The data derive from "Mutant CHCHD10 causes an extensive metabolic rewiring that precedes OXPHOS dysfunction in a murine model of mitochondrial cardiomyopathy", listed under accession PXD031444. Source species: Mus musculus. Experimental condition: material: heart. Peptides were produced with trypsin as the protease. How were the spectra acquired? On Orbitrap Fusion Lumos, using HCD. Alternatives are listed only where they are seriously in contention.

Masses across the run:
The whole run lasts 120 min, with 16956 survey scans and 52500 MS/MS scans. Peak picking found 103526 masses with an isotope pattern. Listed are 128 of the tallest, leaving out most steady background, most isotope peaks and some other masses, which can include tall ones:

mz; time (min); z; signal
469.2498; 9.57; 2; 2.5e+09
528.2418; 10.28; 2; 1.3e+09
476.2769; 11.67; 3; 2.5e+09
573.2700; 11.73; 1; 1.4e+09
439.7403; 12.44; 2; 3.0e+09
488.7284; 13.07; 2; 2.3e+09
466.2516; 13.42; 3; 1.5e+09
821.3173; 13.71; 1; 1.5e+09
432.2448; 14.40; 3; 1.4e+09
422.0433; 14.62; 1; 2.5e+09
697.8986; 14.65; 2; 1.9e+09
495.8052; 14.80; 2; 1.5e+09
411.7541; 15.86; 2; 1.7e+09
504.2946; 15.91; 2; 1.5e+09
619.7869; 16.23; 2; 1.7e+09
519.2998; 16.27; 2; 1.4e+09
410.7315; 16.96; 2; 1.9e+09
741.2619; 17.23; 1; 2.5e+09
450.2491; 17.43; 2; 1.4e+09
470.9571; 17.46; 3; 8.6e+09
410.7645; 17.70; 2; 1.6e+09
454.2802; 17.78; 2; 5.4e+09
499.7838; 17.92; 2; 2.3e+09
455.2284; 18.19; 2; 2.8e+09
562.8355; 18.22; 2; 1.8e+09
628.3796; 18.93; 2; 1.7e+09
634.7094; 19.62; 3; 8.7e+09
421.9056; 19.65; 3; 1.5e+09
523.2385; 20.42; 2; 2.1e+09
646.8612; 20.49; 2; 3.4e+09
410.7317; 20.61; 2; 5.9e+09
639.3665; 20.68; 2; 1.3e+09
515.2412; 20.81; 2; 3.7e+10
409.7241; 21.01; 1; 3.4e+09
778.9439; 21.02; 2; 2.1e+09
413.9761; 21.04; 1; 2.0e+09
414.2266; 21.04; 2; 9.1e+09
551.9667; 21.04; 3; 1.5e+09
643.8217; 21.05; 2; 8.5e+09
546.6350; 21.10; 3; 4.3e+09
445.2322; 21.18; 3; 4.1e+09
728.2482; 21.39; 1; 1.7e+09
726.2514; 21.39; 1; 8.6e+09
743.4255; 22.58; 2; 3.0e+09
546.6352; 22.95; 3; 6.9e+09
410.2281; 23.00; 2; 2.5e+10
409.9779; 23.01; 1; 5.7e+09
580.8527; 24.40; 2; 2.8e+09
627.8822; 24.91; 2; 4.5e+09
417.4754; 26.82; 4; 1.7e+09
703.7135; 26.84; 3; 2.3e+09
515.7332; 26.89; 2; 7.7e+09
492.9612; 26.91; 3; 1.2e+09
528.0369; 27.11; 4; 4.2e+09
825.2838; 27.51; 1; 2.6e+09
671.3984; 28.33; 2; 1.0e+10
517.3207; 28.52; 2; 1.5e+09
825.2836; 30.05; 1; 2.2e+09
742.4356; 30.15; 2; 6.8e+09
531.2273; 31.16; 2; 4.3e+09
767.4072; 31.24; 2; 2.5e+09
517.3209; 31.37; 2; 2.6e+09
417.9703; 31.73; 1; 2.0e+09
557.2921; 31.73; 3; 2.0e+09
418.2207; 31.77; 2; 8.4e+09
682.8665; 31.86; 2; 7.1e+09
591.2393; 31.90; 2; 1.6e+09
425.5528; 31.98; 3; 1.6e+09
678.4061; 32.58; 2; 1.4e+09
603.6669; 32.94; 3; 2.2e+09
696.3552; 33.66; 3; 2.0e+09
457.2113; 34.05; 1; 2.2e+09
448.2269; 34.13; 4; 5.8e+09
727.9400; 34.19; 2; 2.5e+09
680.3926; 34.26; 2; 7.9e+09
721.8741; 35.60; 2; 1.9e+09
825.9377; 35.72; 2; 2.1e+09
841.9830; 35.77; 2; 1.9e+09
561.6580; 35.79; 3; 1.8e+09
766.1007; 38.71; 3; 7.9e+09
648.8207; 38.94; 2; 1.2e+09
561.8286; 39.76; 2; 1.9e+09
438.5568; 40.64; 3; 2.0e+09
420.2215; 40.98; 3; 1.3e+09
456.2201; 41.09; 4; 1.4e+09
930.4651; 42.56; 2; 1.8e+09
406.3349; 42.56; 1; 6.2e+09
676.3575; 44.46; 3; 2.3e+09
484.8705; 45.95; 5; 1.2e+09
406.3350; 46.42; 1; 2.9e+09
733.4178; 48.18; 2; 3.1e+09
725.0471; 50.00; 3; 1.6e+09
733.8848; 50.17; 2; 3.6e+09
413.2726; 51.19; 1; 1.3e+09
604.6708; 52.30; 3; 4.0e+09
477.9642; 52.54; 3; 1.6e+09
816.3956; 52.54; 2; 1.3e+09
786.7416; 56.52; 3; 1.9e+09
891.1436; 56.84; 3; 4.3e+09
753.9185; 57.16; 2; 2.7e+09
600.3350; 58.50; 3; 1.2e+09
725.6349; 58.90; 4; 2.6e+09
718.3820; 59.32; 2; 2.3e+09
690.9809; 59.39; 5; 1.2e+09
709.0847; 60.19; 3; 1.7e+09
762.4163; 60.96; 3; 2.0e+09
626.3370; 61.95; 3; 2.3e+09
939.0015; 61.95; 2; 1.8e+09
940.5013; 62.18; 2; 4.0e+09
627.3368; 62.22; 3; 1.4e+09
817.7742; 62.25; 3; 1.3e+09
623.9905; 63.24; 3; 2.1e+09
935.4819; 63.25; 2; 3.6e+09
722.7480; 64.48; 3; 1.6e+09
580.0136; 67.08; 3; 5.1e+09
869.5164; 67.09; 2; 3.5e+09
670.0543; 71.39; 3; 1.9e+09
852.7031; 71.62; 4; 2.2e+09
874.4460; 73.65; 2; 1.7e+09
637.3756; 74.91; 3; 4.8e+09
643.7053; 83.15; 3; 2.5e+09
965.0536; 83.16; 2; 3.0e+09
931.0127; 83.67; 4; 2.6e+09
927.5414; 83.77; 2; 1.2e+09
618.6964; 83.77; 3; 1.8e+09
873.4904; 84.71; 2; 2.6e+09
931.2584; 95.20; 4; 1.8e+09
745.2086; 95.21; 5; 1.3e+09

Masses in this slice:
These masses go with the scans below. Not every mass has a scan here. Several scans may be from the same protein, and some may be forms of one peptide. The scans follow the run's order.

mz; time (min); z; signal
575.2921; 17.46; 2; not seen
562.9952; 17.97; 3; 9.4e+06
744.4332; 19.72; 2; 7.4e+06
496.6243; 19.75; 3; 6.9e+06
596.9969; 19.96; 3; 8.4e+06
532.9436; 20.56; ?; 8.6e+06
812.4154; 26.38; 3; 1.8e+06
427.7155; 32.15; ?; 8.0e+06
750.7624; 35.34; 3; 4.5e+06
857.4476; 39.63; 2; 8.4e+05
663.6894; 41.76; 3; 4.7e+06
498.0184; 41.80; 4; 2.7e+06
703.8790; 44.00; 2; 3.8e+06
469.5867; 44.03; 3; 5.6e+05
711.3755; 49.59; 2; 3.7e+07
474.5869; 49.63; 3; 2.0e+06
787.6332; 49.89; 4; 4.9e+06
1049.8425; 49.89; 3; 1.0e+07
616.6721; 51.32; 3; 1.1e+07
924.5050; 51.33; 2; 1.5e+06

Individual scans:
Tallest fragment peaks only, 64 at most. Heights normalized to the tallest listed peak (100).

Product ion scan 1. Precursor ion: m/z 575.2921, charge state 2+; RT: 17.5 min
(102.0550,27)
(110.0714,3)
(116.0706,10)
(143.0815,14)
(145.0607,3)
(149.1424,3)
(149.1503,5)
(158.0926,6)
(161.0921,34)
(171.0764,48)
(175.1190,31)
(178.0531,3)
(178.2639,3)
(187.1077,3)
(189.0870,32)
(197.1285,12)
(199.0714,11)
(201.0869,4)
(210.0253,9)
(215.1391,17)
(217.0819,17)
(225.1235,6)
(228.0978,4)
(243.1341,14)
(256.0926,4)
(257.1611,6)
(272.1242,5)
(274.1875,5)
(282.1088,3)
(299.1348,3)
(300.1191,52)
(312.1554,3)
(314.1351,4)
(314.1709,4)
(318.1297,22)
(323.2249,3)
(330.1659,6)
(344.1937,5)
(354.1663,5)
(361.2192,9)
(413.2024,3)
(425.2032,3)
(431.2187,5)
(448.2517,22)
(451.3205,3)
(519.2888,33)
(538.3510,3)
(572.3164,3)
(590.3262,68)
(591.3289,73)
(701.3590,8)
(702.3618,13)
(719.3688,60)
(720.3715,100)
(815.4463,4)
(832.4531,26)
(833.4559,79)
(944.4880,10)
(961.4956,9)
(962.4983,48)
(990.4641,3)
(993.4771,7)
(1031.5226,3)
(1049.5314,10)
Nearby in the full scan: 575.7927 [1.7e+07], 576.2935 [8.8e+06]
Candidate: TSELEAASSVR
Estimated confidence: 0.99
From: Titin (Ttn, A2ASS6)
What each peak is:
175.1190 y(1)
274.1875 y(2)
361.2192 y(3)
448.2517 y(4)
519.2888 y(5)
590.3262 y(6)
719.3688 y(7)
832.4531 y(8)
961.4956 y(9)
189.0870 b(2)
318.1297 b(3)
431.2187 b(4)
158.0926 y(1)-NH3
257.1611 y(2)-NH3
344.1937 y(3)-NH3
572.3164 y(6)-H2O
701.3590 y(7)-H2O
171.0764 b(2)-H2O
300.1191 b(3)-H2O
413.2024 b(4)-H2O
161.0921 a(2)
143.0815 AA internal
187.1077 SV internal
199.0714 SE-H2O internal
201.0869 EA internal
215.1391 EL-CO internal
217.0819 SE internal
225.1235 EL-H2O internal
243.1341 EL internal
272.1242 EAA internal
312.1554 SEL-H2O internal
314.1709 LEA internal
330.1659 SEL internal
102.0550 imm(E)

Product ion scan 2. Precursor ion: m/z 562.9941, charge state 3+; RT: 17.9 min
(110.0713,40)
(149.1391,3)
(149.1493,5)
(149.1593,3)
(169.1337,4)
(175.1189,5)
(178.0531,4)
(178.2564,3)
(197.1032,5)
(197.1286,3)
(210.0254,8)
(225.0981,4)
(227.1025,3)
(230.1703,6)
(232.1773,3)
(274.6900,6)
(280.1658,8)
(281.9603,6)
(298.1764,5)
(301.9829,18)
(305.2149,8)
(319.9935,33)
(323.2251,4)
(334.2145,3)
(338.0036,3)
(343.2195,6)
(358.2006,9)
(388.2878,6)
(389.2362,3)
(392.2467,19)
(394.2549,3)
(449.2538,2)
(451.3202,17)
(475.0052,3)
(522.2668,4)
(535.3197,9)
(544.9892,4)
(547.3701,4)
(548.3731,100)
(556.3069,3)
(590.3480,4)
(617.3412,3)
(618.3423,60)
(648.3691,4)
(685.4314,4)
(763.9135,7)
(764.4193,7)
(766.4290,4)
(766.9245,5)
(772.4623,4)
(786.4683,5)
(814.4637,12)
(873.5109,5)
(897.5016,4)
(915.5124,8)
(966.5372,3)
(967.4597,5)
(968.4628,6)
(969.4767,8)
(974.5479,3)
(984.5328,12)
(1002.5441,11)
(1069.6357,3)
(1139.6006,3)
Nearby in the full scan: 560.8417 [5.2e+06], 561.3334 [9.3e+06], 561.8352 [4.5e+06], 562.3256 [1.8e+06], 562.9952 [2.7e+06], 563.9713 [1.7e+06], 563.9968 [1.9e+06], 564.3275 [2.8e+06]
Candidate: [+304.2071]-SPEPVTSHPK[+304.2071]
Estimated confidence: 0.99
From: Titin (Ttn, A2ASS6)
What each peak is:
451.3202 y(1)
548.3731 y(2)
274.6900 y(2)++
685.4314 y(3)
343.2195 y(3)++
772.4623 y(4)
873.5109 y(5)
1069.6357 y(7)
535.3197 y(7)++
648.3691 y(9)++
392.2467 b(1)
618.3423 b(3)
814.4637 b(5)
915.5124 b(6)
1002.5441 b(7)
1139.6006 b(8)
897.5016 b(6)-H2O
984.5328 b(7)-H2O
590.3480 a(3)
786.4683 a(5)
974.5479 a(7)
169.1337 PV-CO internal
197.1032 SH-CO internal
197.1286 PV internal
225.0981 SH internal
227.1025 PE internal
280.1658 PVT-H2O internal
298.1764 PVT internal
522.2668 PVTSH internal
110.0713 imm(H)
305.2149 whole tag

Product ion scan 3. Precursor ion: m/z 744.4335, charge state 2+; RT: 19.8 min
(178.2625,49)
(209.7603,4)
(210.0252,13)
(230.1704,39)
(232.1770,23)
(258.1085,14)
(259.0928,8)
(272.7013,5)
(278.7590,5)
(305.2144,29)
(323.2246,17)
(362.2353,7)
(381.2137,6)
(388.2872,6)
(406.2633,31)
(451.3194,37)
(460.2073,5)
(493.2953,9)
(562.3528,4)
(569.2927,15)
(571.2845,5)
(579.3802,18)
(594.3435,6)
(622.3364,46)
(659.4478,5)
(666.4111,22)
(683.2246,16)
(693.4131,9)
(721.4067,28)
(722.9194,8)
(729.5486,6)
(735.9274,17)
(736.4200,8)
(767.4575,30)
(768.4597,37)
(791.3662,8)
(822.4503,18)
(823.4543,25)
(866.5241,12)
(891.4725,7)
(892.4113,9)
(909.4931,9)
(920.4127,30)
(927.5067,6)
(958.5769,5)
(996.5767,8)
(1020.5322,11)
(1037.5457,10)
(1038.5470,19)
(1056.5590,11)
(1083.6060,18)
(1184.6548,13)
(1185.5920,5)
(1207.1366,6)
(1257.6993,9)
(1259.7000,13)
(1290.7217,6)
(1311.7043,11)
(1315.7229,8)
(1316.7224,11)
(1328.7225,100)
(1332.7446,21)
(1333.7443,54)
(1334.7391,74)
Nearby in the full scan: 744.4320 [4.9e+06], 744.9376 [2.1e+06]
Candidate: [+304.2071]-TSEVTSQK[+304.2071]
Estimated confidence: 0.99
From: Titin (Ttn, A2ASS6) (or a close relative)
What each peak is:
451.3194 y(1)
579.3802 y(2)
666.4111 y(3)
767.4575 y(4)
866.5241 y(5)
406.2633 b(1)
493.2953 b(2)
622.3364 b(3)
721.4067 b(4)
822.4503 b(5)
909.4931 b(6)
1037.5457 b(7)
562.3528 y(2)-NH3
891.4725 b(6)-H2O
594.3435 a(3)
693.4131 a(4)
735.9274 p-NH3++
305.2144 whole tag

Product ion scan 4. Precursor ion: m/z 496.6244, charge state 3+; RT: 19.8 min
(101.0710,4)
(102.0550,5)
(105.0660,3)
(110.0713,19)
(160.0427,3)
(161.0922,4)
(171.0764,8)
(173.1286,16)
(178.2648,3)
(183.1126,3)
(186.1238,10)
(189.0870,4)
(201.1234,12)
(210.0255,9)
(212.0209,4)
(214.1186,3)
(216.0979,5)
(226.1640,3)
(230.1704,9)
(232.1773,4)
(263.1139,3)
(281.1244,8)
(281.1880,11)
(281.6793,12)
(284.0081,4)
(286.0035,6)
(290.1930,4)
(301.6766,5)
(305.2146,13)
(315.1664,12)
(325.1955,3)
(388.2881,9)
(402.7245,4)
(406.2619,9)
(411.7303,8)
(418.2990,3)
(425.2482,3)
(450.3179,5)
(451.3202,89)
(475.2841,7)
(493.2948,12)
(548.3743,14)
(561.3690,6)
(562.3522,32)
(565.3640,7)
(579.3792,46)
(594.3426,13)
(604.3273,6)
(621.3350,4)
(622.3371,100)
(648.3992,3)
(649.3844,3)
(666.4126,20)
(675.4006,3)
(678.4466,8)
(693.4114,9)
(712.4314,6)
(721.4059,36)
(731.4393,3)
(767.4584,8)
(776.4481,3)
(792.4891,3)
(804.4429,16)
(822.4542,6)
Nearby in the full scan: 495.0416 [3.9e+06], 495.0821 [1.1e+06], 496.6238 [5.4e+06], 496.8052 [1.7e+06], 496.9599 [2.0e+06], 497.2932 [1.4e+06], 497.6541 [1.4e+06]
Same neutral mass as scan 3, at another charge and at about the same time. The peaks in common include that scan's b(2), b(3), b(4), b(5), y(1), y(2), y(3) and y(4).
Candidate: [+304.2071]-TSEVTSQK[+304.2071]
Estimated confidence: 0.99
From: Titin (Ttn, A2ASS6) (or a close relative)
What each peak is:
451.3202 y(1)
226.1640 y(1)++
579.3792 y(2)
290.1930 y(2)++
666.4126 y(3)
767.4584 y(4)
406.2619 b(1)
493.2948 b(2)
622.3371 b(3)
721.4059 b(4)
822.4542 b(5)
561.3690 y(2)-H2O
562.3522 y(2)-NH3
281.6793 y(2)-NH3++
648.3992 y(3)-H2O
649.3844 y(3)-NH3
325.1955 y(3)-NH3++
475.2841 b(2)-H2O
604.3273 b(3)-H2O
804.4429 b(5)-H2O
594.3426 a(3)
693.4114 a(4)
161.0922 TS-CO internal
171.0764 TS-H2O internal
173.1286 VT-CO internal
183.1126 VT-H2O internal
189.0870 TS internal
201.1234 VT internal
216.0979 SQ internal
101.0710 imm(Q)
102.0550 imm(E)
305.2146 whole tag

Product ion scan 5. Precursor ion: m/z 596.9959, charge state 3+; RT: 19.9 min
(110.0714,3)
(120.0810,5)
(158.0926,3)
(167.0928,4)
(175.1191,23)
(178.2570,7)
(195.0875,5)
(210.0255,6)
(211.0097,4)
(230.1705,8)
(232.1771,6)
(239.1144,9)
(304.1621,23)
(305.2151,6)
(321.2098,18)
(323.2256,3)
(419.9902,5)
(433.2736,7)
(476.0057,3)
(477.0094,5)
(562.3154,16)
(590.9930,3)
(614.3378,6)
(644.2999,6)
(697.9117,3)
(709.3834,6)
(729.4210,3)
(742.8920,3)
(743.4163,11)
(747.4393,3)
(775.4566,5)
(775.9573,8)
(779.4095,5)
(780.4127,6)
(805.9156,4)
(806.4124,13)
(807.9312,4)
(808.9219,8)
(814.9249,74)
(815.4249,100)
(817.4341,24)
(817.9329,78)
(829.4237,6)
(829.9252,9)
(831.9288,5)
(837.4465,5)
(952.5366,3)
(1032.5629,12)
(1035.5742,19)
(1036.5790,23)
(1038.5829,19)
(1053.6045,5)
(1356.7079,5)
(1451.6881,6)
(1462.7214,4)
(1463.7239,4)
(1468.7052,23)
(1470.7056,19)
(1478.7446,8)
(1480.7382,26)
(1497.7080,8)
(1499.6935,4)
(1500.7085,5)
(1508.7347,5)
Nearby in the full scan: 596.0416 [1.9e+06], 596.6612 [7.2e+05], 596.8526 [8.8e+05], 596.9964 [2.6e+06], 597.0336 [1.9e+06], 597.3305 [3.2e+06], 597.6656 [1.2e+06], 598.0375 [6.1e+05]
Candidate: [+304.2071]-QEFQSK[+304.2071]EER
Estimated confidence: 0.99
From: Titin (Ttn, A2ASS6)
What each peak is:
175.1191 y(1)
304.1621 y(2)
952.5366 y(5)
614.3378 y(7)++
1356.7079 y(8)
433.2736 b(1)
562.3154 b(2)
709.3834 b(3)
837.4465 b(4)
743.4163 b(7)++
807.9312 b(8)++
158.0926 y(1)-NH3
590.9930 p-H2O+++
120.0810 imm(F)
305.2151 whole tag

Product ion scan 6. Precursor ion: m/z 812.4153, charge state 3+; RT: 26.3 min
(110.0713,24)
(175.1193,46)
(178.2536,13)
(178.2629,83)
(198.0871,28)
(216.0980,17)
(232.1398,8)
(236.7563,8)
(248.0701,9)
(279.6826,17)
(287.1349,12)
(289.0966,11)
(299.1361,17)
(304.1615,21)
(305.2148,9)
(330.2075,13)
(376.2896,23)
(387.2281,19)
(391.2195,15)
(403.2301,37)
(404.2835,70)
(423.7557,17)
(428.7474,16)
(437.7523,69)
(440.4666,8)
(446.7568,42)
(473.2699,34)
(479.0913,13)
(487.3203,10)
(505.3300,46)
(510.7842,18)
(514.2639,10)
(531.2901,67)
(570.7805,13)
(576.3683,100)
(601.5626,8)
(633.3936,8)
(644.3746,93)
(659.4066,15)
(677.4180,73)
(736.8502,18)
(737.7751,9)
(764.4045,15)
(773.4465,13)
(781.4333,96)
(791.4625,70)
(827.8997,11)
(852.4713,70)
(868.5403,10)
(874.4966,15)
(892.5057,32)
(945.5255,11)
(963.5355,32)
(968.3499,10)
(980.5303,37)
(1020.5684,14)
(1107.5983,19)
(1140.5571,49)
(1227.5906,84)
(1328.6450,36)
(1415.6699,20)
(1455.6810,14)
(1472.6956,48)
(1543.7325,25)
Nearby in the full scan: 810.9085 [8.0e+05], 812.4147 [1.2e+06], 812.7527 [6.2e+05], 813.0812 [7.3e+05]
Candidate: [+304.2071]-VTATNTAGSTSC[+57.0215]QAHLQVER
Estimated confidence: 0.99
From: Titin (Ttn, A2ASS6)
What each peak is:
175.1193 y(1)
304.1615 y(2)
403.2301 y(3)
531.2901 y(4)
644.3746 y(5)
781.4333 y(6)
391.2195 y(6)++
852.4713 y(7)
980.5303 y(8)
1140.5571 y(9)
570.7805 y(9)++
1227.5906 y(10)
1328.6450 y(11)
1415.6699 y(12)
1472.6956 y(13)
736.8502 y(13)++
1543.7325 y(14)
404.2835 b(1)
505.3300 b(2)
576.3683 b(3)
677.4180 b(4)
791.4625 b(5)
892.5057 b(6)
963.5355 b(7)
1020.5684 b(8)
1107.5983 b(9)
287.1349 y(2)-NH3
514.2639 y(4)-NH3
764.4045 y(6)-NH3
487.3203 b(2)-H2O
659.4066 b(4)-H2O
773.4465 b(5)-H2O
874.4966 b(6)-H2O
945.5255 b(7)-H2O
376.2896 a(1)
198.0871 TN-H2O internal
216.0980 TN internal
248.0701 SC[+57.0215] internal
289.0966 C[+57.0215]Q internal
110.0713 imm(H)
305.2148 whole tag

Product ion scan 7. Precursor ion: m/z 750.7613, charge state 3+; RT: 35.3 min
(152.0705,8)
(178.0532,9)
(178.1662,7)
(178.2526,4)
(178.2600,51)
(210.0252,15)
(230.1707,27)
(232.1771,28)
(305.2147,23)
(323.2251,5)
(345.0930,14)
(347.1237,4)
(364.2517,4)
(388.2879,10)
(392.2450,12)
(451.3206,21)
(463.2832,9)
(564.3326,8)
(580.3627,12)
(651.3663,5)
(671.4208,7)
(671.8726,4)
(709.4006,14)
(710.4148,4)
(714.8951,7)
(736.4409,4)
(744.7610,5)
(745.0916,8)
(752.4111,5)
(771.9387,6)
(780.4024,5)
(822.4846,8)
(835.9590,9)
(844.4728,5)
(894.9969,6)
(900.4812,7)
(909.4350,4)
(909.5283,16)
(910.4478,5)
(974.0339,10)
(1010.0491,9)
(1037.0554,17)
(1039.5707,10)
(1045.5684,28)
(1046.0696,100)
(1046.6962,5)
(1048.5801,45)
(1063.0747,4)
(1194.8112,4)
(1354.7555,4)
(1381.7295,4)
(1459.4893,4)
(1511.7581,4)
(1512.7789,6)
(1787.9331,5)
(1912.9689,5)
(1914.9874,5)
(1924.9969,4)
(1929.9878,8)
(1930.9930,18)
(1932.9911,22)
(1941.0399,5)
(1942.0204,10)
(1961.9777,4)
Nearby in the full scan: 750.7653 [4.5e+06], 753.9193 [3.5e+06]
Candidate: [+304.2071]-SATSEEK[+304.2071]SLEEK[+304.2071]
Estimated confidence: 0.99
From: Titin (Ttn, A2ASS6)
What each peak is:
451.3206 y(1)
580.3627 y(2)
709.4006 y(3)
822.4846 y(4)
909.5283 y(5)
671.4208 y(6)++
392.2450 b(1)
463.2832 b(2)
564.3326 b(3)
651.3663 b(4)
780.4024 b(5)
909.4350 b(6)
714.8951 b(8)++
835.9590 b(10)++
900.4812 b(11)++
364.2517 a(1)
752.4111 a(5)
744.7610 p-H2O+++
745.0916 p-NH3+++
305.2147 whole tag

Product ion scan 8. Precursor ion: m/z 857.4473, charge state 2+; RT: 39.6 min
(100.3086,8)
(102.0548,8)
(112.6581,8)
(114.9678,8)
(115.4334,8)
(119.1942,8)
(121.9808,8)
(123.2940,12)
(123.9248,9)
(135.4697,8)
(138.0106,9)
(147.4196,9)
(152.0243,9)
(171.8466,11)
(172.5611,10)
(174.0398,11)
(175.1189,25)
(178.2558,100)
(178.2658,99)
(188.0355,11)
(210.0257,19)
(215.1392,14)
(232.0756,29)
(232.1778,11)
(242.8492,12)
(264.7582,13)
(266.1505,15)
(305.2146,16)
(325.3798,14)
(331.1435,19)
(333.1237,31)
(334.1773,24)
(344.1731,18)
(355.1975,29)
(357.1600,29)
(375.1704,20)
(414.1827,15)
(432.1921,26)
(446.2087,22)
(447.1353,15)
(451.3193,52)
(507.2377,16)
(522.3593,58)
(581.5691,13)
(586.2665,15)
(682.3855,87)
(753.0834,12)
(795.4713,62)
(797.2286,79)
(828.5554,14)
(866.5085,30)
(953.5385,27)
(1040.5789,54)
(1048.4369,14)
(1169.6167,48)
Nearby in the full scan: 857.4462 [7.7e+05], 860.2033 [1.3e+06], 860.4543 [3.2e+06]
Candidate: LTC[+57.0215]AVESSALC[+57.0215]AK[+304.2071]
Estimated confidence: 0.99
From: Titin (Ttn, A2ASS6)
What each peak is:
451.3193 y(1)
522.3593 y(2)
682.3855 y(3)
795.4713 y(4)
866.5085 y(5)
953.5385 y(6)
1040.5789 y(7)
1169.6167 y(8)
215.1392 b(2)
375.1704 b(3)
446.2087 b(4)
357.1600 b(3)-H2O
331.1435 C[+57.0215]AV internal
333.1237 TC[+57.0215]A internal
432.1921 TC[+57.0215]AV internal
102.0548 imm(E)
305.2146 whole tag

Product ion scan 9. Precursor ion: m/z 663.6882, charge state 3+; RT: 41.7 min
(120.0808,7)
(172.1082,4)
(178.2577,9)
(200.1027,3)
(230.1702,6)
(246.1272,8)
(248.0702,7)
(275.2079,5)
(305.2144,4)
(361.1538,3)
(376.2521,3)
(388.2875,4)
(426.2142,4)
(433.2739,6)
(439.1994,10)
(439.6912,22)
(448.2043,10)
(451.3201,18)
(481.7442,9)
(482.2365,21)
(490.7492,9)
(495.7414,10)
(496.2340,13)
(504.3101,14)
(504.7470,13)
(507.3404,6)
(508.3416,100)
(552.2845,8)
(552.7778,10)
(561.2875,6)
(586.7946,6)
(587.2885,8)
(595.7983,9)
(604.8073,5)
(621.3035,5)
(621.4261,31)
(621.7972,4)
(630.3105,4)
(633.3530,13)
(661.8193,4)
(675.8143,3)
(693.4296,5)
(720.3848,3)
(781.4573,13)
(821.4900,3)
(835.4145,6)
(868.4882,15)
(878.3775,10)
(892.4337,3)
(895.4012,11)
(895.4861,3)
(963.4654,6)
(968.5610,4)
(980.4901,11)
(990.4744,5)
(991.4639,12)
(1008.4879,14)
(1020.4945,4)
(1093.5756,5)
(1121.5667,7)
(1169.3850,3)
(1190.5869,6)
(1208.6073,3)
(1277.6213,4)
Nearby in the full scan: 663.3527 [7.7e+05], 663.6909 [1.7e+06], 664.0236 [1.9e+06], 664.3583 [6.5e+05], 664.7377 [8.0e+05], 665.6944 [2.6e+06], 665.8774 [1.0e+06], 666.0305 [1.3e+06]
Candidate: QASHREEGILSC[+57.0215]IGK[+304.2071]
Estimated confidence: 0.99
From: Titin (Ttn, A2ASS6)
What each peak is:
451.3201 y(1)
508.3416 y(2)
621.4261 y(3)
781.4573 y(4)
868.4882 y(5)
895.4861 y(13)++
200.1027 b(2)
895.4012 b(8)
448.2043 b(8)++
1008.4879 b(9)
504.7470 b(9)++
1121.5667 b(10)
561.2875 b(10)++
1208.6073 b(11)
604.8073 b(11)++
878.3775 b(8)-NH3
439.1994 b(8)-H2O++
439.6912 b(8)-NH3++
990.4744 b(9)-H2O
991.4639 b(9)-NH3
495.7414 b(9)-H2O++
496.2340 b(9)-NH3++
552.2845 b(10)-H2O++
552.7778 b(10)-NH3++
1190.5869 b(11)-H2O
595.7983 b(11)-H2O++
675.8143 b(12)-H2O++
172.1082 a(2)
980.4901 a(9)
1093.5756 a(10)
248.0702 SC[+57.0215] internal
361.1538 LSC[+57.0215] internal
305.2144 whole tag

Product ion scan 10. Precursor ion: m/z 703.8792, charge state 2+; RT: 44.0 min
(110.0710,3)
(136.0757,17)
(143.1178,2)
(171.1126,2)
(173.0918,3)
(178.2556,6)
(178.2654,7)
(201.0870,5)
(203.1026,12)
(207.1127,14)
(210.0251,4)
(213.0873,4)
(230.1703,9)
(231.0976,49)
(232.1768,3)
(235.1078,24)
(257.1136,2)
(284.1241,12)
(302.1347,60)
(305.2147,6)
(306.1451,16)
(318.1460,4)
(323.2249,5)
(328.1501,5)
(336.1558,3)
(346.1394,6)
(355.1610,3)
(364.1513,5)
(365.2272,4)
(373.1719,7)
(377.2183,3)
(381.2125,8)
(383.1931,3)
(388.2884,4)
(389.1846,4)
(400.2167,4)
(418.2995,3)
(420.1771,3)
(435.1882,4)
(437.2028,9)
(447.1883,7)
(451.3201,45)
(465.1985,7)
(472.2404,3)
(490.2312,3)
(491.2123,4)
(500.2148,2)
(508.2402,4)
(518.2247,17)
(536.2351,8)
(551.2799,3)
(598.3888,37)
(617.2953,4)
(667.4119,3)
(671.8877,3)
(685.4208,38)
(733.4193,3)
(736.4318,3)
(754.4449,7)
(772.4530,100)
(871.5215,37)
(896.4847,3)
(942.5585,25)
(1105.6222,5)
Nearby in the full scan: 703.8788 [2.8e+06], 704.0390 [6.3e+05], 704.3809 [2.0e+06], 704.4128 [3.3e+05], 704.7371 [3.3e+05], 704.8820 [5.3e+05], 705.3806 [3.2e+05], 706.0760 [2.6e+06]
Candidate: TEAYAVSSFK[+304.2071]
Estimated confidence: 0.99
From: Titin (Ttn, A2ASS6)
What each peak is:
451.3201 y(1)
598.3888 y(2)
685.4208 y(3)
772.4530 y(4)
871.5215 y(5)
942.5585 y(6)
1105.6222 y(7)
231.0976 b(2)
302.1347 b(3)
465.1985 b(4)
536.2351 b(5)
667.4119 y(3)-H2O
754.4449 y(4)-H2O
213.0873 b(2)-H2O
284.1241 b(3)-H2O
447.1883 b(4)-H2O
518.2247 b(5)-H2O
617.2953 b(6)-H2O
203.1026 a(2)
437.2028 a(4)
508.2402 a(5)
143.1178 AV-CO internal
171.1126 AV internal
173.0918 EA-CO internal
201.0870 EA internal
207.1127 AY-CO internal
235.1078 AY internal
306.1451 AYA internal
346.1394 EAY-H2O internal
364.1513 EAY internal
435.1882 EAYA internal
136.0757 imm(Y)
305.2147 whole tag

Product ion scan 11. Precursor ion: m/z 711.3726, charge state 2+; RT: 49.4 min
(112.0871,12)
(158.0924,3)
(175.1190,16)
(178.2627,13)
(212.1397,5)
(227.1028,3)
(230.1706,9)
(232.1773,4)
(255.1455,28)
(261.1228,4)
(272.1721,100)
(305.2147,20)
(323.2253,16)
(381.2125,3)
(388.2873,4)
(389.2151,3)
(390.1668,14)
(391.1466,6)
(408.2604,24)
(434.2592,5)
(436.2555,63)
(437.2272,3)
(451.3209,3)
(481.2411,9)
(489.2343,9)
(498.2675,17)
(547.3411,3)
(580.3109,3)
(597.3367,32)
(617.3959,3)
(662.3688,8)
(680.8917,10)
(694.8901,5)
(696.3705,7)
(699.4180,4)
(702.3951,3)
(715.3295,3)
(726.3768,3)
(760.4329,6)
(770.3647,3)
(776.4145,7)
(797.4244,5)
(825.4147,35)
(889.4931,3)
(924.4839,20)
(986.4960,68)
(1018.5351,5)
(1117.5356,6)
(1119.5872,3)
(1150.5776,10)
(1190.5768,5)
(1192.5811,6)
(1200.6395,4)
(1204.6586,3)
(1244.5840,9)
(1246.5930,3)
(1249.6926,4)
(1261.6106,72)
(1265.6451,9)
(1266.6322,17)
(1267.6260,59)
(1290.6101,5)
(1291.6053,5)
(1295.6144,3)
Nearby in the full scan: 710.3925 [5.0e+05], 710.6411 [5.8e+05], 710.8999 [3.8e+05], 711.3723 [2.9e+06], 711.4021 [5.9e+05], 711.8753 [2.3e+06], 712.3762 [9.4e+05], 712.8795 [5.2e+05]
Candidate: [+304.2071]-MPYEVPEPR
Estimated confidence: 0.99
From: Titin (Ttn, A2ASS6)
What each peak is:
175.1190 y(1)
272.1721 y(2)
498.2675 y(4)
597.3367 y(5)
726.3768 y(6)
986.4960 y(8)
436.2555 b(1)
696.3705 b(3)
825.4147 b(4)
924.4839 b(5)
1150.5776 b(7)
158.0924 y(1)-NH3
255.1455 y(2)-NH3
481.2411 y(4)-NH3
580.3109 y(5)-NH3
408.2604 a(1)
797.4244 a(4)
227.1028 PE internal
261.1228 PY internal
390.1668 PYE internal
489.2343 PYEV internal
715.3295 PYEVPE internal
112.0871 imm(R-NH3)
305.2147 whole tag

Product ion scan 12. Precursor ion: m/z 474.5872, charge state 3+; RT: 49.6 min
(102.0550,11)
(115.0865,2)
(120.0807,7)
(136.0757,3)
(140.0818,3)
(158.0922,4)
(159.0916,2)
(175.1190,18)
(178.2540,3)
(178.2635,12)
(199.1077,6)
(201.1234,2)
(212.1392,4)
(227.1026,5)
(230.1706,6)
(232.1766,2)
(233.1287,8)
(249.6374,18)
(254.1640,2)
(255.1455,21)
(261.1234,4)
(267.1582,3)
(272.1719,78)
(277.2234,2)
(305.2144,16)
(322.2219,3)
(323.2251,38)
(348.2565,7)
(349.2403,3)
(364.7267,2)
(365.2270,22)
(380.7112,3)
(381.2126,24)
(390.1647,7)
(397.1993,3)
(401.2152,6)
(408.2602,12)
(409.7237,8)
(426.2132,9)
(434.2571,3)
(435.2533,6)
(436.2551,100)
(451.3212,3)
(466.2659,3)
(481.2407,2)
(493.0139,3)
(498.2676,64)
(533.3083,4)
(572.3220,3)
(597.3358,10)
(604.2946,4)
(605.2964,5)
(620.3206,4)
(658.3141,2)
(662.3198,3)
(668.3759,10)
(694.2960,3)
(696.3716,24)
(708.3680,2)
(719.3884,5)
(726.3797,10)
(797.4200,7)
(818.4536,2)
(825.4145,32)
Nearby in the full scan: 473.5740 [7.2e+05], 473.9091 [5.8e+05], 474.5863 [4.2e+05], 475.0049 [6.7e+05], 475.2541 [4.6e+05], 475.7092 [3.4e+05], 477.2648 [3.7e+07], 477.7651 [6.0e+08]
The same neutral mass as scan 11, in a different charge state and at about the same time. The peaks in common include scan 11's b(1), b(3), b(4), y(1), y(2), y(4), y(5) and y(6).
Candidate: [+304.2071]-MPYEVPEPR
Estimated confidence: 0.99
From: Titin (Ttn, A2ASS6)
What each peak is:
175.1190 y(1)
272.1719 y(2)
401.2152 y(3)
498.2676 y(4)
249.6374 y(4)++
597.3358 y(5)
726.3797 y(6)
436.2551 b(1)
533.3083 b(2)
696.3716 b(3)
825.4145 b(4)
158.0922 y(1)-NH3
255.1455 y(2)-NH3
481.2407 y(4)-NH3
708.3680 y(6)-H2O
408.2602 a(1)
668.3759 a(3)
797.4200 a(4)
199.1077 PE-CO internal
227.1026 PE internal
233.1287 PY-CO internal
261.1234 PY internal
390.1647 PYE internal
102.0550 imm(E)
136.0757 imm(Y)
305.2144 whole tag

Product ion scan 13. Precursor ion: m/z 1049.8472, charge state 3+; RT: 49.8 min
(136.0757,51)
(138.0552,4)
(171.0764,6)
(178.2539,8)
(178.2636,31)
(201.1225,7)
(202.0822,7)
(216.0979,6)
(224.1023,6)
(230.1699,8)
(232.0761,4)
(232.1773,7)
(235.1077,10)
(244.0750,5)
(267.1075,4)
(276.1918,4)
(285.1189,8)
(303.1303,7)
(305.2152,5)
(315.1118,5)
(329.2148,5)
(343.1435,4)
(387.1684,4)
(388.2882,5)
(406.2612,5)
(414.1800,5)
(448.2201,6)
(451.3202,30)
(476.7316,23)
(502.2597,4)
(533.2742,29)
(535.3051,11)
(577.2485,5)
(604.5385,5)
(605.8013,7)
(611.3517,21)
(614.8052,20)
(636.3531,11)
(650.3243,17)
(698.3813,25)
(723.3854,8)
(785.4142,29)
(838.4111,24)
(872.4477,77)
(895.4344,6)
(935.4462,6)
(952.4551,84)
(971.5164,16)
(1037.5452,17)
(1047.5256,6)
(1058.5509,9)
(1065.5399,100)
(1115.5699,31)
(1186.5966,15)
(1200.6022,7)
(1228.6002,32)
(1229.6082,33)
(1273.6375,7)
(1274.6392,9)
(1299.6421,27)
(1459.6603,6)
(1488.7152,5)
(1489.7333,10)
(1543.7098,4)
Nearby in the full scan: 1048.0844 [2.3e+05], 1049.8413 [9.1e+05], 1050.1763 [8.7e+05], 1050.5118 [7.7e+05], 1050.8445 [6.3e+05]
Candidate: [+304.2071]-TETSDGGLYAC[+57.0215]TVTNSAGSVSSSC[+57.0215]K[+304.2071]
Estimated confidence: 0.99
From: Titin (Ttn, A2ASS6)
What each peak is:
451.3202 y(1)
611.3517 y(2)
698.3813 y(3)
785.4142 y(4)
872.4477 y(5)
971.5164 y(6)
1058.5509 y(7)
1115.5699 y(8)
1186.5966 y(9)
1273.6375 y(10)
406.2612 b(1)
535.3051 b(2)
636.3531 b(3)
723.3854 b(4)
838.4111 b(5)
895.4344 b(6)
952.4551 b(7)
1065.5399 b(8)
1228.6002 b(9)
1299.6421 b(10)
1459.6603 b(11)
1047.5256 b(8)-H2O
1037.5452 a(8)
1200.6022 a(9)
201.1225 TV internal
202.0822 NS internal
216.0979 TN internal
232.0761 AC[+57.0215] internal
235.1077 YA internal
285.1189 TNS-H2O internal
303.1303 TNS internal
136.0757 imm(Y)
305.2152 whole tag
1229.6082 b(9) isotope
1274.6392 y(10) isotope

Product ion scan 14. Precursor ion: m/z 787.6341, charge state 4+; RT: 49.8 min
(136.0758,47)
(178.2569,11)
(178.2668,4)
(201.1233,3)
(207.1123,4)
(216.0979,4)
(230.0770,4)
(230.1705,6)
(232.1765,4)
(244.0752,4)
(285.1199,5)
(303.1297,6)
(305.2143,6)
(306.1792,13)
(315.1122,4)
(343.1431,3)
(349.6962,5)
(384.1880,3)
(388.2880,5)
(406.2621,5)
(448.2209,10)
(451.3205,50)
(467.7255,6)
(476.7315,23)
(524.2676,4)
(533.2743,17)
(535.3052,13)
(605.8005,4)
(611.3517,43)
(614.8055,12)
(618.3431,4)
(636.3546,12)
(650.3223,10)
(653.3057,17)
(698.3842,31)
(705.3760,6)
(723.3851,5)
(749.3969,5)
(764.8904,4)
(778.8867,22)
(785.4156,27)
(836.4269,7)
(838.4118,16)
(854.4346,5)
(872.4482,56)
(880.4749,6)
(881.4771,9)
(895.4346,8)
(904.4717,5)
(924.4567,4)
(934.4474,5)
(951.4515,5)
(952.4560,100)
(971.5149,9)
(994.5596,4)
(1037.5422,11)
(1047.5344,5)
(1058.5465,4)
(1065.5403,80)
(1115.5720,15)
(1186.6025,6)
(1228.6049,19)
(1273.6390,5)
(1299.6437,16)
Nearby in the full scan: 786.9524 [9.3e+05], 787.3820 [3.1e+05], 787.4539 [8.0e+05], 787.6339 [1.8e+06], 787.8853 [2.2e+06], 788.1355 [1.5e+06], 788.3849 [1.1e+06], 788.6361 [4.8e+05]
Same neutral mass as scan 13, at another charge and at about the same time. The peaks in common include that scan's y(3), y(4), y(5), y(6), y(7), y(8), y(9) and y(10).
Candidate: [+304.2071]-TETSDGGLYAC[+57.0215]TVTNSAGSVSSSC[+57.0215]K[+304.2071]
Estimated confidence: 0.99
From: Titin (Ttn, A2ASS6)
What each peak is:
451.3205 y(1)
611.3517 y(2)
306.1792 y(2)++
698.3842 y(3)
349.6962 y(3)++
785.4156 y(4)
872.4482 y(5)
971.5149 y(6)
1058.5465 y(7)
1115.5720 y(8)
1186.6025 y(9)
1273.6390 y(10)
406.2621 b(1)
535.3052 b(2)
636.3546 b(3)
723.3851 b(4)
838.4118 b(5)
895.4346 b(6)
952.4560 b(7)
1065.5403 b(8)
1228.6049 b(9)
1299.6437 b(10)
854.4346 y(5)-H2O
951.4515 y(16)-H2O++
618.3431 b(3)-H2O
705.3760 b(4)-H2O
934.4474 b(7)-H2O
1047.5344 b(8)-H2O
924.4567 a(7)
1037.5422 a(8)
201.1233 TV internal
216.0979 TN internal
230.0770 DGG internal
285.1199 TNS-H2O internal
303.1297 TNS internal
136.0758 imm(Y)
305.2143 whole tag

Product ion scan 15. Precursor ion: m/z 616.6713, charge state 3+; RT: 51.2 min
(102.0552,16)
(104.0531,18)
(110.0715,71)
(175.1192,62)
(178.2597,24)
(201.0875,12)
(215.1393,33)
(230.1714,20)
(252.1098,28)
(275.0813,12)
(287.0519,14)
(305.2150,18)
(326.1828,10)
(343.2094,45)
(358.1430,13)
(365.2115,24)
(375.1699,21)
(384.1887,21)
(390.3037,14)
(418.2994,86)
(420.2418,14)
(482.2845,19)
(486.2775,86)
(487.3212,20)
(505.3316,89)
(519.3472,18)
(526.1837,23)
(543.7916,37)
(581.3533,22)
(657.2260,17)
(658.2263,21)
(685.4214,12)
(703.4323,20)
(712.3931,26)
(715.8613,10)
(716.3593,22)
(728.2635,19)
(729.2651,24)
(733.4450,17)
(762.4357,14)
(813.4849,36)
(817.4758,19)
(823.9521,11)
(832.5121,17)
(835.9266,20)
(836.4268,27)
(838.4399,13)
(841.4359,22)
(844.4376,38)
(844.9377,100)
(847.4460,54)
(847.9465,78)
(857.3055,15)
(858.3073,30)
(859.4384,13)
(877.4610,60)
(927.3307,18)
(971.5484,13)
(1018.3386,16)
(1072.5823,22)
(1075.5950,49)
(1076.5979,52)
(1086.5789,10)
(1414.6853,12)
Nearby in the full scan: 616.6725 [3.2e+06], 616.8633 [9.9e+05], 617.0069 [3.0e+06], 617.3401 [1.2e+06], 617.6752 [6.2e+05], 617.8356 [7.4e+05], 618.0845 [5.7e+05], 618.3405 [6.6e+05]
Candidate: [+304.2071]-LTQDDLEMVRPAR
Estimated confidence: 0.99
From: Titin (Ttn, A2ASS6)
What each peak is:
175.1192 y(1)
343.2094 y(3)
365.2115 y(6)++
971.5484 y(8)
486.2775 y(8)++
1086.5789 y(9)
543.7916 y(9)++
715.8613 y(12)++
418.2994 b(1)
519.3472 b(2)
762.4357 b(4)
877.4610 b(5)
326.1828 y(3)-NH3
482.2845 y(4)-NH3
581.3533 y(5)-NH3
712.3931 y(6)-NH3
841.4359 y(7)-NH3
390.3037 a(1)
102.0552 imm(E)
104.0531 imm(M)
305.2150 whole tag

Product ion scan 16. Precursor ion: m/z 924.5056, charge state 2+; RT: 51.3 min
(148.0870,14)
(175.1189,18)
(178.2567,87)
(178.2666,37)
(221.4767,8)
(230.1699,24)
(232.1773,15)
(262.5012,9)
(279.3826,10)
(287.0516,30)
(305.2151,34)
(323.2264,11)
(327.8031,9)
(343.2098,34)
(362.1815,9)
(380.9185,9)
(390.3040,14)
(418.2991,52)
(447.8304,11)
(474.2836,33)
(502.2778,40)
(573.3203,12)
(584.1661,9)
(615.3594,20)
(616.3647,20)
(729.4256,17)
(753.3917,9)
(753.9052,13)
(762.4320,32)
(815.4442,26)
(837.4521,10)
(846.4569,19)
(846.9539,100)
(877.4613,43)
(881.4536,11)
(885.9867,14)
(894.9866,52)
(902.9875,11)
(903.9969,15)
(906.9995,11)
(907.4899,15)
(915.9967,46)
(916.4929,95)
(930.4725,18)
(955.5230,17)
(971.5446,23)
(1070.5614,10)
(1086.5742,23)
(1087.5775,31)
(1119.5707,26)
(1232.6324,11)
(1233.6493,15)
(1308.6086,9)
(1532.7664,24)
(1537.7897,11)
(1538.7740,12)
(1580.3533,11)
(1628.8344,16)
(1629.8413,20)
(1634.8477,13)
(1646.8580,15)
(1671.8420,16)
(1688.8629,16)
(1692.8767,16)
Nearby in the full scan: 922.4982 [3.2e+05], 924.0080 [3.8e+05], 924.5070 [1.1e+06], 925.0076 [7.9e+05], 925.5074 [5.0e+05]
The same neutral mass as scan 15, in a different charge state and at about the same time. Shared peaks include that scan's b(1), b(4), b(5), y(1), y(3), y(8) and y(9).
Candidate: [+304.2071]-LTQDDLEMVRPAR
Estimated confidence: 0.99
From: Titin (Ttn, A2ASS6)
What each peak is:
175.1189 y(1)
343.2098 y(3)
729.4256 y(6)
971.5446 y(8)
1086.5742 y(9)
418.2991 b(1)
762.4320 b(4)
877.4613 b(5)
837.4521 b(12)++
390.3040 a(1)
915.9967 p-NH3++
305.2151 whole tag
916.4929 p-NH3++ isotope

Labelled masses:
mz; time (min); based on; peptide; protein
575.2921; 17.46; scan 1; TSELEAASSVR; Ttn
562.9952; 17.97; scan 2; [+304.2071]-SPEPVTSHPK[+304.2071]; Ttn
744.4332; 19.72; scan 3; [+304.2071]-TSEVTSQK[+304.2071]; Ttn (or a close relative)
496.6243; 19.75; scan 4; [+304.2071]-TSEVTSQK[+304.2071]; Ttn (or a close relative)
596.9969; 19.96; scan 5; [+304.2071]-QEFQSK[+304.2071]EER; Ttn
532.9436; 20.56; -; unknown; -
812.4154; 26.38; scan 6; [+304.2071]-VTATNTAGSTSC[+57.0215]QAHLQVER; Ttn
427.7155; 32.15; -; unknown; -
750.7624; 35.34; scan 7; [+304.2071]-SATSEEK[+304.2071]SLEEK[+304.2071]; Ttn
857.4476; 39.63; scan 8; LTC[+57.0215]AVESSALC[+57.0215]AK[+304.2071]; Ttn
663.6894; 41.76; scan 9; QASHREEGILSC[+57.0215]IGK[+304.2071]; Ttn
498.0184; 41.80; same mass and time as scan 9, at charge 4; QASHREEGILSC[+57.0215]IGK[+304.2071]; Ttn
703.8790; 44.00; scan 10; TEAYAVSSFK[+304.2071]; Ttn
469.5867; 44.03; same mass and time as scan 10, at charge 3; TEAYAVSSFK[+304.2071]; Ttn
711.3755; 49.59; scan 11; [+304.2071]-MPYEVPEPR; Ttn
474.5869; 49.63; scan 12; [+304.2071]-MPYEVPEPR; Ttn
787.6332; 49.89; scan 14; [+304.2071]-TETSDGGLYAC[+57.0215]TVTNSAGSVSSSC[+57.0215]K[+304.2071]; Ttn
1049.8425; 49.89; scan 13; [+304.2071]-TETSDGGLYAC[+57.0215]TVTNSAGSVSSSC[+57.0215]K[+304.2071]; Ttn
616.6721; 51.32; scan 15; [+304.2071]-LTQDDLEMVRPAR; Ttn
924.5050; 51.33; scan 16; [+304.2071]-LTQDDLEMVRPAR; Ttn

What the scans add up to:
- Scans 1, 2, 3, 4, 5, 6, 7, 8, 9, 10, 11, 12, 13, 14, 15 and 16: 12 peptides of Titin (Ttn, A2ASS6). These scans cover residues 33656-33675, 33681-33689, 33758-33766, 33844-33856, 34280-34289, 34291-34301, 34327-34338, 34476-34485, 34524-34536, 34703-34727, 34746-34753 and 34887-34901 of its 35213 residues. 1 of the peptides could also come from a close relative.